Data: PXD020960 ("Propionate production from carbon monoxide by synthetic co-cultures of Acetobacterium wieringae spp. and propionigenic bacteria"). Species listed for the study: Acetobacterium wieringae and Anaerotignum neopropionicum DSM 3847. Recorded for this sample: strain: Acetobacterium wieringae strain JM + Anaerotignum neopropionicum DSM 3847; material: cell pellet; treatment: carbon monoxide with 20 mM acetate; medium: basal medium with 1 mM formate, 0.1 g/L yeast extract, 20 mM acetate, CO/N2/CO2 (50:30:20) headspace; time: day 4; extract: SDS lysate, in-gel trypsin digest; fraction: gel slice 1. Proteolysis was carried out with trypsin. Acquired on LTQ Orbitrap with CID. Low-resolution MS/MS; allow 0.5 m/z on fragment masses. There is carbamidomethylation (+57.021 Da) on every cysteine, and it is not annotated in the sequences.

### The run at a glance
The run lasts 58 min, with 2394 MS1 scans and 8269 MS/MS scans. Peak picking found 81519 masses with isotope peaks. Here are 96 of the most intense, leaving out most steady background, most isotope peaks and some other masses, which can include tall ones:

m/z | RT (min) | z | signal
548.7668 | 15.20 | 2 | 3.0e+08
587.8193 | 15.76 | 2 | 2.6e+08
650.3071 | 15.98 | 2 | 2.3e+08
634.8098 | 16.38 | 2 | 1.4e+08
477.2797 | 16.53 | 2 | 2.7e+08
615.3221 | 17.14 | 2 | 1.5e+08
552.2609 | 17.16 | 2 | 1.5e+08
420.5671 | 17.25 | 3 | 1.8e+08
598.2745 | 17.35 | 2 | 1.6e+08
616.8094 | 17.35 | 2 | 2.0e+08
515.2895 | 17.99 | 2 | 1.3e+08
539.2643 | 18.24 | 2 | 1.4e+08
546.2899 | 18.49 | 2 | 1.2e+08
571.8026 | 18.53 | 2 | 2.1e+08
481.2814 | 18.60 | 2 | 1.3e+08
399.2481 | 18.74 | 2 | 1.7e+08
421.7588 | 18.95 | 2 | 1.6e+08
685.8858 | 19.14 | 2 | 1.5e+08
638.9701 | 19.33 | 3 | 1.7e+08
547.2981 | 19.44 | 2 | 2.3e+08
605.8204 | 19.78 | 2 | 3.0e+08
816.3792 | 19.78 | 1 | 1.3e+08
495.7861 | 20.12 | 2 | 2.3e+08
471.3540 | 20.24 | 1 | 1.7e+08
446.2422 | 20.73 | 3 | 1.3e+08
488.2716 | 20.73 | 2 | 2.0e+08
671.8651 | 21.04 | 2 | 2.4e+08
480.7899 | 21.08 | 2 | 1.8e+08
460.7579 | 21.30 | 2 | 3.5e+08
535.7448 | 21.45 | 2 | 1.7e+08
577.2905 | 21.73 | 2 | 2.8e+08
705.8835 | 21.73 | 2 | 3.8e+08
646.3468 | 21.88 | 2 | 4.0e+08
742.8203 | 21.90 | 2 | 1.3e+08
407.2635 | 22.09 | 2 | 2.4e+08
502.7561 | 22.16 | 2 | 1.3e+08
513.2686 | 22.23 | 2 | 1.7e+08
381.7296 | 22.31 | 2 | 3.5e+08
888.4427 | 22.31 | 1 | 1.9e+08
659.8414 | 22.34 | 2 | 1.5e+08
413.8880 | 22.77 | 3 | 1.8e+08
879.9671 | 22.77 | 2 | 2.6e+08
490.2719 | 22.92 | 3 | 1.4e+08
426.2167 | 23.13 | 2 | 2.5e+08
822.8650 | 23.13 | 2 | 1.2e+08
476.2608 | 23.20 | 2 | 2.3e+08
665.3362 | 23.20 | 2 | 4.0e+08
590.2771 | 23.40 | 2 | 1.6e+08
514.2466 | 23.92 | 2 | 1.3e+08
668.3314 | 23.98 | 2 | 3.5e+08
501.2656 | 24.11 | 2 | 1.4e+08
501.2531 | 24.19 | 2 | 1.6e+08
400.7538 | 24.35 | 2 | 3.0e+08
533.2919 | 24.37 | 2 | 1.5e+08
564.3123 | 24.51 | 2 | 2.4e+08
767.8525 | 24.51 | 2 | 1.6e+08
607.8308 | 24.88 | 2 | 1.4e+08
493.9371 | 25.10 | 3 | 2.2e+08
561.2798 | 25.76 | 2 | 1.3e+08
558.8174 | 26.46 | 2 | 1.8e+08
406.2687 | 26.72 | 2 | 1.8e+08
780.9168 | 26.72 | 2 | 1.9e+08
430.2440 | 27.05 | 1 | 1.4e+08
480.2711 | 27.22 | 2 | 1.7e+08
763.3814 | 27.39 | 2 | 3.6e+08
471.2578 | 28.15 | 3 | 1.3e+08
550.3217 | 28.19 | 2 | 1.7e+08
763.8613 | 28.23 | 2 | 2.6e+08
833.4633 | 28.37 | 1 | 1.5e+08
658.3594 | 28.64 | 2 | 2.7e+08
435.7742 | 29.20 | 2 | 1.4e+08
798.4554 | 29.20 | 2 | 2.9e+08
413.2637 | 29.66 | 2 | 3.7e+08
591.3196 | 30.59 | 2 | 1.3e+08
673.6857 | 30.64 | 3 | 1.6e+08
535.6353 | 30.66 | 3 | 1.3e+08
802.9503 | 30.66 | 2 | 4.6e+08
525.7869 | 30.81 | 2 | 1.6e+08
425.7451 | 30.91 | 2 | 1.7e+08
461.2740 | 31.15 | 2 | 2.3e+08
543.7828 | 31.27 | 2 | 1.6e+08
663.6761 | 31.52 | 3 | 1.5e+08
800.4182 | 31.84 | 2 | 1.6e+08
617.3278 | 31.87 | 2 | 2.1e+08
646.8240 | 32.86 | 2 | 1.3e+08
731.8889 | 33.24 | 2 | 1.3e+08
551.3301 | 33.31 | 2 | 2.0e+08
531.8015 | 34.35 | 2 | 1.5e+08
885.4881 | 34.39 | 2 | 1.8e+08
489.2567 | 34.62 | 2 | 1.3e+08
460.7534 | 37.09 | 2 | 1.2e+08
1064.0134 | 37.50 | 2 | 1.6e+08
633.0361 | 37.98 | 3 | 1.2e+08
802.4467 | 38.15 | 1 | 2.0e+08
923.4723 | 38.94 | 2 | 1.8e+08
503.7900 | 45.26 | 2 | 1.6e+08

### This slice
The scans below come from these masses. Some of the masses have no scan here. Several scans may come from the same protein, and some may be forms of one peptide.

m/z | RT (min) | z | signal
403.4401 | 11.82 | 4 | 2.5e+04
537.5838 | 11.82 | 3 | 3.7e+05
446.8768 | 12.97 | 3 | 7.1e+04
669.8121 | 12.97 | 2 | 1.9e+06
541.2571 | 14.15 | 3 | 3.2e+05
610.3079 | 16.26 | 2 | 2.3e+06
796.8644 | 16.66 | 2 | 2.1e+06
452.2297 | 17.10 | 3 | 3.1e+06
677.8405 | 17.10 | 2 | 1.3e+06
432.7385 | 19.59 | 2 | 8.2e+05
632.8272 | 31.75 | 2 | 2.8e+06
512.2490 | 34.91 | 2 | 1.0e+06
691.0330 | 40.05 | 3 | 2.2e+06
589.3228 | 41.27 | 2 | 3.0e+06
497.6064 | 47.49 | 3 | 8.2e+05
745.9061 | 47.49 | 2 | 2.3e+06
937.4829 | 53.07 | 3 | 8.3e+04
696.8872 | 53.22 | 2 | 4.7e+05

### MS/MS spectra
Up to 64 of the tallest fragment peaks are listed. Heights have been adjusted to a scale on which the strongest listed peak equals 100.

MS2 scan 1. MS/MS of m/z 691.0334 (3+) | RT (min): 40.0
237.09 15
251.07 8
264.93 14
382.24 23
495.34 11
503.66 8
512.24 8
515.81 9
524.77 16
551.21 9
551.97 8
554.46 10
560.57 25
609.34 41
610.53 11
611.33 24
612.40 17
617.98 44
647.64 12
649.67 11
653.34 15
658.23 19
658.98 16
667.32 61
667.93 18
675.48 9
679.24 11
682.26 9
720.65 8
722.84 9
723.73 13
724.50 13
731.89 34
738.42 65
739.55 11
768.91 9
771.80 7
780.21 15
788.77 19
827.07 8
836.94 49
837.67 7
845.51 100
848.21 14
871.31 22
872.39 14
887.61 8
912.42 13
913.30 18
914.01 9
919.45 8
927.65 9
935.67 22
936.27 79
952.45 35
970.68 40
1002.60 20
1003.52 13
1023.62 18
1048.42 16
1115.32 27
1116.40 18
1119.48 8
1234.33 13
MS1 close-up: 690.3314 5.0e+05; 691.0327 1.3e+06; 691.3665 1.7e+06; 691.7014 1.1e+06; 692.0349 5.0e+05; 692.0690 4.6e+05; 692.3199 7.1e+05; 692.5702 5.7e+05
Top hit: TVNLPHDATVADVENIHLL
Match confidence: high, 99%
From: Vitamin B12-dependent ribonucleotide reductase (FXB42_05540, A0A5D0WSB7)
Peak assignments:
mz,ion
382.24,y3
495.34,y4
512.24,y9²⁺
515.81,b10-H2O²⁺
524.77,b10²⁺
560.57,b11²⁺
609.34,y5
610.53,y5 13C
617.98,b12²⁺
647.64,b18³⁺ or y12²⁺
667.32,b13²⁺
722.84,b14-H2O²⁺
731.89,b14²⁺
738.42,y6
739.55,y6 13C
788.77,b15²⁺
845.51,b16²⁺
914.01,b17²⁺
936.27,y17²⁺
952.45,y8
970.68,b18²⁺
1023.62,y9
1048.42,b10
1119.48,b11

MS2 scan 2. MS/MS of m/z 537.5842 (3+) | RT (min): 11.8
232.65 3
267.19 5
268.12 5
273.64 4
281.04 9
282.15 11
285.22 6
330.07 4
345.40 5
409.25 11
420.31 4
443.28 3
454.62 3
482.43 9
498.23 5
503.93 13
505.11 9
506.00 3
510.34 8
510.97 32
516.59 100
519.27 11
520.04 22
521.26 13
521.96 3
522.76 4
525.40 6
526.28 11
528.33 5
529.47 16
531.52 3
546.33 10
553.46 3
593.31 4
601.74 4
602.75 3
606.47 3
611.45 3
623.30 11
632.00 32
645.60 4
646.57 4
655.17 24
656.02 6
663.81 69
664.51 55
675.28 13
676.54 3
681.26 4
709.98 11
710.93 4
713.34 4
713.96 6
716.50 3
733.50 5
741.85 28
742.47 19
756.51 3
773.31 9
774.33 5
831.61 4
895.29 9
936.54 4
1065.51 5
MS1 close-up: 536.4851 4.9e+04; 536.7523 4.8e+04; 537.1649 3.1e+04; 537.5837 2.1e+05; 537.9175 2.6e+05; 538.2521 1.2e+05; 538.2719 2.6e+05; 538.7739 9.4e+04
Top hit: KGVPNGYGYEHSM(+15.99)R
Match confidence: high, 99%
From: Vitamin B12-dependent ribonucleotide reductase (FXB42_05540, A0A5D0WSB7)
Peak assignments:
mz,ion
267.19,b3-H2O
285.22,b3
409.25,y3
546.33,y4
553.46,b6
601.74,b11²⁺
663.81,y11²⁺
675.28,y5
709.98,b13-H2O²⁺
713.34,y12²⁺
716.50,b7
741.85,y13²⁺
773.31,b8
774.33,b8 13C
895.29,y7
936.54,b9
1065.51,b10

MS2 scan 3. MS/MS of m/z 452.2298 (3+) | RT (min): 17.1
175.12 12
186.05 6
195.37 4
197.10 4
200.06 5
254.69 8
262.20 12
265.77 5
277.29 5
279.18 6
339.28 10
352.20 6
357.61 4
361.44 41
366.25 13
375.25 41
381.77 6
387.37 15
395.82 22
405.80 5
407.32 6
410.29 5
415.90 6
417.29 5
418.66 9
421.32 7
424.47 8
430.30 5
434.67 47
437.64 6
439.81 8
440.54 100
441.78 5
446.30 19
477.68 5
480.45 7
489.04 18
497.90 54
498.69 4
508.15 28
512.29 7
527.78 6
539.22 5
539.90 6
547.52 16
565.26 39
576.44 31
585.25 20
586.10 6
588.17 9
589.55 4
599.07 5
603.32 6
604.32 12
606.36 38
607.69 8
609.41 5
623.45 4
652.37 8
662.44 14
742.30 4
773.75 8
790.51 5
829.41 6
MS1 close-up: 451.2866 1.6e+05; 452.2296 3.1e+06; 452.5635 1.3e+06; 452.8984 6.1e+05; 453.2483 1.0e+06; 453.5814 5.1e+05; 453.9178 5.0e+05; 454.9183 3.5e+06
Top hit: GQKYEPSGFVSR
Match confidence: high, 99%
From: Vitamin B12-dependent ribonucleotide reductase (FXB42_05540, A0A5D0WSB7)
Peak assignments:
mz,ion
175.12,y1
186.05,b2
262.20,y2
352.20,b6²⁺
361.44,y3
366.25,y7-H2O²⁺
375.25,y7²⁺
395.82,b7²⁺
424.47,b8²⁺
439.81,y8²⁺
446.30,p-H2O³⁺
489.04,b9-H2O²⁺
497.90,b9²⁺
508.15,y4
547.52,b10²⁺
565.26,y5
576.44,y10-H2O²⁺
585.25,y10²⁺
588.17,b5-H2O
606.36,b5
652.37,y6
790.51,b7

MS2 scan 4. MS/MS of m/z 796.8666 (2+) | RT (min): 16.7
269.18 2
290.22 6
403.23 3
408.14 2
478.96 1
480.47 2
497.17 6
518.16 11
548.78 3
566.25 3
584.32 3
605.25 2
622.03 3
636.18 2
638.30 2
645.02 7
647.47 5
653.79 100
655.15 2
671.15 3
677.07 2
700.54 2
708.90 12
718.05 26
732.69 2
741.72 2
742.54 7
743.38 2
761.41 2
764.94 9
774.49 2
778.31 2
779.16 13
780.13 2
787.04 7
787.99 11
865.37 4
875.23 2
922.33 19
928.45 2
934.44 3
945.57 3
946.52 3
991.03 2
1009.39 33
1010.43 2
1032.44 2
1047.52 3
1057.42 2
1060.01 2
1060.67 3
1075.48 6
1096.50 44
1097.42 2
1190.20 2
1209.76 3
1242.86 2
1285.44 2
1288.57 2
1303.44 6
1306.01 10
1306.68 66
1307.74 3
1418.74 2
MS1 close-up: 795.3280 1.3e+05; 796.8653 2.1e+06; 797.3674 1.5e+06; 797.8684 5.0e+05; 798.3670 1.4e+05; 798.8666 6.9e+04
Top hit: ASQPLSSGM(+15.99)AEDIDR
Match confidence: high, 99%
From: Vitamin B12-dependent ribonucleotide reductase (FXB42_05540, A0A5D0WSB7)
Peak assignments:
mz,ion
290.22,y2
403.23,y3
497.17,b5
518.16,y4
548.78,y10²⁺
566.25,b6-H2O
584.32,b6
605.25,y11²⁺
647.47,y5
653.79,y12²⁺
671.15,b7
708.90,y13-H2O²⁺
718.05,y13²⁺ or y6
761.41,y14²⁺
787.99,p-H2O²⁺
865.37,y7
922.33,y8
928.45,b10-H2O
946.52,b10
1009.39,y9
1010.43,y9 13C
1047.52,a11
1057.42,b11-H2O
1075.48,b11
1096.50,y10
1097.42,y10 13C
1285.44,b13-H2O
1288.57,y12-H2O
1303.44,b13
1306.68,y12
1307.74,y12 13C
1418.74,b14

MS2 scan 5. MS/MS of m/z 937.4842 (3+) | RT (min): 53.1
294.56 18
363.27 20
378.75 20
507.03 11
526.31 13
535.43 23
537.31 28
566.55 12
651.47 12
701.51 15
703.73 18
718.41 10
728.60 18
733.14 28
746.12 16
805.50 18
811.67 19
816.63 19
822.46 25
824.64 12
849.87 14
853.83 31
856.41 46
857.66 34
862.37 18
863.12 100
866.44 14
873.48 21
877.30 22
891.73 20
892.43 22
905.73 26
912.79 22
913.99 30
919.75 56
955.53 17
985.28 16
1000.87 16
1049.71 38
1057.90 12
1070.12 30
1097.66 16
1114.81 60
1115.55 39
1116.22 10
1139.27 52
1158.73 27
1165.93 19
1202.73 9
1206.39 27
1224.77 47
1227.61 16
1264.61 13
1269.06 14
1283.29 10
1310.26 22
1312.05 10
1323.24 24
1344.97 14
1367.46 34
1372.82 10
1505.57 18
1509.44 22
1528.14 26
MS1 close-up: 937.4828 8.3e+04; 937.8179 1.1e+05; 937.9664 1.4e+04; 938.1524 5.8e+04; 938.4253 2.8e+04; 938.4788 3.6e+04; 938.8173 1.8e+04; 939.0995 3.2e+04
Top hit: LIGGGSM(+15.99)EIVNPVLEQALYNLGYSEK
Match confidence: low, 60%
From: Vitamin B12-dependent ribonucleotide reductase (FXB42_05540, A0A5D0WSB7), if the peptide is right
Peak assignments:
mz,ion
363.27,y3
526.31,y4
856.41,b9-H2O
862.37,y15²⁺
863.12,b17²⁺
919.75,y16²⁺ or b18²⁺
955.53,b10-H2O or y8-H2O
1000.87,b19²⁺
1057.90,b20²⁺
1114.81,b21²⁺
1224.77,b23²⁺
1264.61,y23²⁺

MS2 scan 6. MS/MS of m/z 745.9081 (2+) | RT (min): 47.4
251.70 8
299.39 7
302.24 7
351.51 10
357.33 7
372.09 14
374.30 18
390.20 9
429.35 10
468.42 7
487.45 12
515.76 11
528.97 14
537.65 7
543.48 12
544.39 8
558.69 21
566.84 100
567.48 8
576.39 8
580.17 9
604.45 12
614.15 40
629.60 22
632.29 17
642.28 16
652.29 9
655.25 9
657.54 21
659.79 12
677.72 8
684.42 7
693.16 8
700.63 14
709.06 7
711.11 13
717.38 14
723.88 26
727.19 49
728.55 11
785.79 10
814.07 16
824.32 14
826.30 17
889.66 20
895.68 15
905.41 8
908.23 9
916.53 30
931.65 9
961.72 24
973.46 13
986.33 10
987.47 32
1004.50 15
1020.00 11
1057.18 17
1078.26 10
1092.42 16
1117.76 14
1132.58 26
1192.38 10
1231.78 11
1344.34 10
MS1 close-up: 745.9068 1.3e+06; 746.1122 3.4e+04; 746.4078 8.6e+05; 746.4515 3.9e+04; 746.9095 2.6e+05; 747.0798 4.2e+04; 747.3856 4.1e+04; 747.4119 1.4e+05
Top hit: LNAEFMQAVLNLK
Match confidence: high, 99%
From: Vitamin B12-dependent ribonucleotide reductase (FXB42_05540, A0A5D0WSB7)
Peak assignments:
mz,ion
299.39,b3
357.33,y3-NH3
374.30,y3
487.45,y4
657.54,y6
905.41,b8
916.53,y8
987.47,b9-NH3
1004.50,b9
1117.76,b10
1231.78,b11

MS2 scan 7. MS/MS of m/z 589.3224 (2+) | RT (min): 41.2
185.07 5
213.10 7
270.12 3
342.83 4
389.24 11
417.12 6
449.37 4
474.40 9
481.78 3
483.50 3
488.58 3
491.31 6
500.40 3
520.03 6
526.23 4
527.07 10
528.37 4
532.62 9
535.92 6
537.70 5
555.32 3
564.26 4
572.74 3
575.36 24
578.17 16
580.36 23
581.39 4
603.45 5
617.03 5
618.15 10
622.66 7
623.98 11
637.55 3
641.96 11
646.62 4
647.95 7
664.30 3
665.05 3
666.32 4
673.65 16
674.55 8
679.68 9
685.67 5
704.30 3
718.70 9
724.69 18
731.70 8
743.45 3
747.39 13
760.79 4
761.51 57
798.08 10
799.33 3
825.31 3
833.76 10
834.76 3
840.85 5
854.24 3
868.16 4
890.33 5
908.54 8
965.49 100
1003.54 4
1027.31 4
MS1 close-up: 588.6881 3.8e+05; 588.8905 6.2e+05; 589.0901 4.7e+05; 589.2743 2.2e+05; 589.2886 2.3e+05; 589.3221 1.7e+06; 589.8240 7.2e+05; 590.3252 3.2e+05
Top hit: LVGFWTDAIR
Match confidence: high, 99%
From: Vitamin B12-dependent ribonucleotide reductase (FXB42_05540, A0A5D0WSB7)
Peak assignments:
mz,ion
213.10,b2
389.24,a4
474.40,y4
575.36,y5
580.36,p-H2O²⁺
603.45,b5
704.30,b6
743.45,y6-H2O
761.51,y6
908.54,y7
965.49,y8
1003.54,b9

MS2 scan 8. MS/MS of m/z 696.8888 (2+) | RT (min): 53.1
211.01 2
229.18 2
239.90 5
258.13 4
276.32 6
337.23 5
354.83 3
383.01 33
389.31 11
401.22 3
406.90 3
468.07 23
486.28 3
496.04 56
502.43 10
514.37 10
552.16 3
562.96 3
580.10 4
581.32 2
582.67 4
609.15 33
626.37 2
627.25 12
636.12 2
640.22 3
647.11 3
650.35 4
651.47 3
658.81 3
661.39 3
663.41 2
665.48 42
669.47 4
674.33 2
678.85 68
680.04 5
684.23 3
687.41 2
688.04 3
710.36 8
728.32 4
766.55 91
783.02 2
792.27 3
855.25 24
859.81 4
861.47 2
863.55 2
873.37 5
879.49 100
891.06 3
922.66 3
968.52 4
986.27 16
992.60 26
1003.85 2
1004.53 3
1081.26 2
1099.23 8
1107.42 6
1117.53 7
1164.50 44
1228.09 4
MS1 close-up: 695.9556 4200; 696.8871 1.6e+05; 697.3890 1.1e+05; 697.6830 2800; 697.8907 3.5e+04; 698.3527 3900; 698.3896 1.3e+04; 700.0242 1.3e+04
Top hit: EVGDILTYILEK
Match confidence: high, 99%
From: Vitamin B12-dependent ribonucleotide reductase (FXB42_05540, A0A5D0WSB7)
Peak assignments:
mz,ion
211.01,b2-H2O
229.18,b2
276.32,y2
389.31,y3
401.22,b4
486.28,a5
502.43,y4
514.37,b5
627.25,b6
665.48,y5
688.04,p-H2O²⁺
710.36,b7-H2O
728.32,b7
766.55,y6
861.47,y7-H2O
873.37,b8-H2O
879.49,y7
992.60,y8
1004.53,b9
1117.53,b10
1164.50,y10

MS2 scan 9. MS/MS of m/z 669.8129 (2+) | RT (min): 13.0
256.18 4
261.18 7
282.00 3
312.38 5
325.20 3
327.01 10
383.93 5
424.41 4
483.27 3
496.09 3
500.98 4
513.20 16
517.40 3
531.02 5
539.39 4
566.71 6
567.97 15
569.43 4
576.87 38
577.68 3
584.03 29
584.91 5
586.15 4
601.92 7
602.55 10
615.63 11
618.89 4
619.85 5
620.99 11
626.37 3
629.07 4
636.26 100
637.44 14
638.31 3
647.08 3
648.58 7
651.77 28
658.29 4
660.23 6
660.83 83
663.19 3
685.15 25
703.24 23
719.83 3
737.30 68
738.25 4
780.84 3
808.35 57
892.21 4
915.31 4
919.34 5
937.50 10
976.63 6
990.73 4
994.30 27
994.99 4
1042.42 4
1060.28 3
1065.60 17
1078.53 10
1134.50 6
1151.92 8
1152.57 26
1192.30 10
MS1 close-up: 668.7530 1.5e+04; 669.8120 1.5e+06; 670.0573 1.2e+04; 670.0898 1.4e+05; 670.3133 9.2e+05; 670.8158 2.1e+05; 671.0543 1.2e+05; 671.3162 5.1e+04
Top hit: SVSAGEATPDYNK
Match confidence: high, 99%
From: Vitamin B12-dependent ribonucleotide reductase (FXB42_05540, A0A5D0WSB7)
Peak assignments:
mz,ion
256.18,b3-H2O
261.18,y2
327.01,b4-H2O
513.20,b6-H2O
539.39,y4
567.97,y11-H2O²⁺
576.87,y11²⁺
626.37,y12²⁺
636.26,y5
637.44,y5 13C
660.83,p-H2O²⁺
685.15,b8-H2O
703.24,b8
737.30,y6
738.25,y6 13C
808.35,y7
915.31,b10
919.34,y8-H2O
937.50,y8
994.30,y9
1065.60,y10
1078.53,b11
1134.50,y11-H2O
1152.57,y11
1192.30,b12

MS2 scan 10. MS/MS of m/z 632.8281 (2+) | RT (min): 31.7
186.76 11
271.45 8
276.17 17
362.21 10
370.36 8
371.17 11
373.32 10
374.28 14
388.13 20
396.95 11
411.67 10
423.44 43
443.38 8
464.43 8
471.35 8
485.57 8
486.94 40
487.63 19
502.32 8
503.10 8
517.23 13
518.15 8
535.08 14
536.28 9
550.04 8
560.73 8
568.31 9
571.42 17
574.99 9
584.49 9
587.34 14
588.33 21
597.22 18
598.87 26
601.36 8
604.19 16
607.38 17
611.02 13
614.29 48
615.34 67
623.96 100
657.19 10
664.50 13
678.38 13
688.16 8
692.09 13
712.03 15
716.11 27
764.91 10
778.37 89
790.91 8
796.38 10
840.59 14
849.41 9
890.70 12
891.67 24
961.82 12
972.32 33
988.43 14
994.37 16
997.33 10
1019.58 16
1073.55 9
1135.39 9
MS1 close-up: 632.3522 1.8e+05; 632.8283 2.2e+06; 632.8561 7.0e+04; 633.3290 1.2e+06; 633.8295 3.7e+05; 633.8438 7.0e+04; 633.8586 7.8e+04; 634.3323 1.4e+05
Top hit: MNQINQLFTR
Match confidence: high, 99%
From: a variant or close relative of Vitamin B12-dependent ribonucleotide reductase (FXB42_05540, A0A5D0WSB7)
Peak assignments:
mz,ion
276.17,y2
374.28,b3
423.44,y3
486.94,b4
601.36,b5
623.96,p-H2O²⁺
664.50,y5
778.37,y6
891.67,y7
1019.58,y8
1073.55,b9-NH3

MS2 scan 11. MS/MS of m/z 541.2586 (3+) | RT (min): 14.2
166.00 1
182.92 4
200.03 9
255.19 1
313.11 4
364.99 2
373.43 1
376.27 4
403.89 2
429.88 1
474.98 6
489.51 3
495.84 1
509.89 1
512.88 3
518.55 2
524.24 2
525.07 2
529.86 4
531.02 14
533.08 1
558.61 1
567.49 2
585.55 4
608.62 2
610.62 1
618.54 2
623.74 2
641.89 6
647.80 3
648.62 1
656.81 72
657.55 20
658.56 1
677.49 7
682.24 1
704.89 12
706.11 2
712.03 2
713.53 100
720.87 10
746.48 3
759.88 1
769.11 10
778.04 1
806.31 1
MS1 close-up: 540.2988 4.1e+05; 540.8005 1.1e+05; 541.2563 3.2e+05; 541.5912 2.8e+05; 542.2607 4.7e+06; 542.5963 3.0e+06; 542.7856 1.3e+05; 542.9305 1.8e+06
Top hit: ANKENSTMQEISNR
Match confidence: fairly high, 90%
From: Cysteine--tRNA ligase (cysS, A0A136WD34, Anaerotignum neopropionicum)
Peak assignments:
mz,ion
376.27,y3
489.51,y4
618.54,y5
746.48,y6

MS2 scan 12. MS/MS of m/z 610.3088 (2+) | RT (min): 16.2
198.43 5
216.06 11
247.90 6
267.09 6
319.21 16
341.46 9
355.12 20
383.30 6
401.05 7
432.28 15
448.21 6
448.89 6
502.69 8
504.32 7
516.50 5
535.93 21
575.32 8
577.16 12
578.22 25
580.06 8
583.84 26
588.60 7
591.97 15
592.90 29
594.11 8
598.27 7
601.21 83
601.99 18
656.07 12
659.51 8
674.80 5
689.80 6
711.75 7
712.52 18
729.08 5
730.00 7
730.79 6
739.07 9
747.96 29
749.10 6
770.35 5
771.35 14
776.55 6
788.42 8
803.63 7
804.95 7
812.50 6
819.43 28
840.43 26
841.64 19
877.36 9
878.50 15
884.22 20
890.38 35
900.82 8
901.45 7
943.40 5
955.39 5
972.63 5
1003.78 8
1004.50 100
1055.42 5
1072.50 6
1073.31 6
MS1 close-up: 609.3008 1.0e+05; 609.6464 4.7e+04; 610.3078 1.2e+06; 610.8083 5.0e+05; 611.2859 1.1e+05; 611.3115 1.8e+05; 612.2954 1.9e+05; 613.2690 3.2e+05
Top hit: SQNACNIIATK
Match confidence: high, 99%
From: Vitamin B12-dependent ribonucleotide reductase (FXB42_05540, A0A5D0WSB7)
Peak assignments:
mz,ion
216.06,b2
319.21,y3
383.30,b4-H2O
432.28,y4
601.21,p-H2O²⁺
659.51,y6
770.35,b7-H2O
771.35,b7-NH3
788.42,b7
819.43,y7
890.38,y8
901.45,b8
955.39,b9-NH3
1004.50,y9
1055.42,b10-H2O

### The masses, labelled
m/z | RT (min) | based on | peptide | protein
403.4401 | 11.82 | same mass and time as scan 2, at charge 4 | KGVPNGYGYEHSM(+15.99)R | Vitamin B12-dependent ribonucleotide reductase (A0A5D0WSB7)
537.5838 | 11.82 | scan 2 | KGVPNGYGYEHSM(+15.99)R | Vitamin B12-dependent ribonucleotide reductase (A0A5D0WSB7)
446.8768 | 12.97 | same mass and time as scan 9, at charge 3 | SVSAGEATPDYNK | Vitamin B12-dependent ribonucleotide reductase (A0A5D0WSB7)
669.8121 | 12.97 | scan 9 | SVSAGEATPDYNK | Vitamin B12-dependent ribonucleotide reductase (A0A5D0WSB7)
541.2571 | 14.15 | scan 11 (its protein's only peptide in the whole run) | ANKENSTMQEISNR | cysS (rests on one peptide)
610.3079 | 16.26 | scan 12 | SQNACNIIATK | Vitamin B12-dependent ribonucleotide reductase (A0A5D0WSB7)
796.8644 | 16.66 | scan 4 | ASQPLSSGM(+15.99)AEDIDR | Vitamin B12-dependent ribonucleotide reductase (A0A5D0WSB7)
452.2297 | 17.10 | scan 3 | GQKYEPSGFVSR | Vitamin B12-dependent ribonucleotide reductase (A0A5D0WSB7)
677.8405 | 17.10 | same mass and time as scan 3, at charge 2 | GQKYEPSGFVSR | Vitamin B12-dependent ribonucleotide reductase (A0A5D0WSB7)
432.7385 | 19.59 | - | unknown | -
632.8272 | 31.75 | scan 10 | MNQINQLFTR | a variant or close relative of Vitamin B12-dependent ribonucleotide reductase (A0A5D0WSB7)
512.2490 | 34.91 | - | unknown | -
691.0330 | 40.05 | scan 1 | TVNLPHDATVADVENIHLL | Vitamin B12-dependent ribonucleotide reductase (A0A5D0WSB7)
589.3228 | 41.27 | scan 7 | LVGFWTDAIR | Vitamin B12-dependent ribonucleotide reductase (A0A5D0WSB7)
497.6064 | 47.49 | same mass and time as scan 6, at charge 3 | LNAEFMQAVLNLK | Vitamin B12-dependent ribonucleotide reductase (A0A5D0WSB7)
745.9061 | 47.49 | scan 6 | LNAEFMQAVLNLK | Vitamin B12-dependent ribonucleotide reductase (A0A5D0WSB7)
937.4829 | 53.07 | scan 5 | LIGGGSM(+15.99)EIVNPVLEQALYNLGYSEK (uncertain) | Vitamin B12-dependent ribonucleotide reductase (A0A5D0WSB7), if the peptide is right
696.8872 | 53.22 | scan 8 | EVGDILTYILEK | Vitamin B12-dependent ribonucleotide reductase (A0A5D0WSB7)

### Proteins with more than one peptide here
- Scans 1, 2, 3, 4, 6, 7, 8, 9, 10 and 12: 10 peptides of Vitamin B12-dependent ribonucleotide reductase (FXB42_05540, A0A5D0WSB7) or of its close relatives. Scan 5 may belong here too.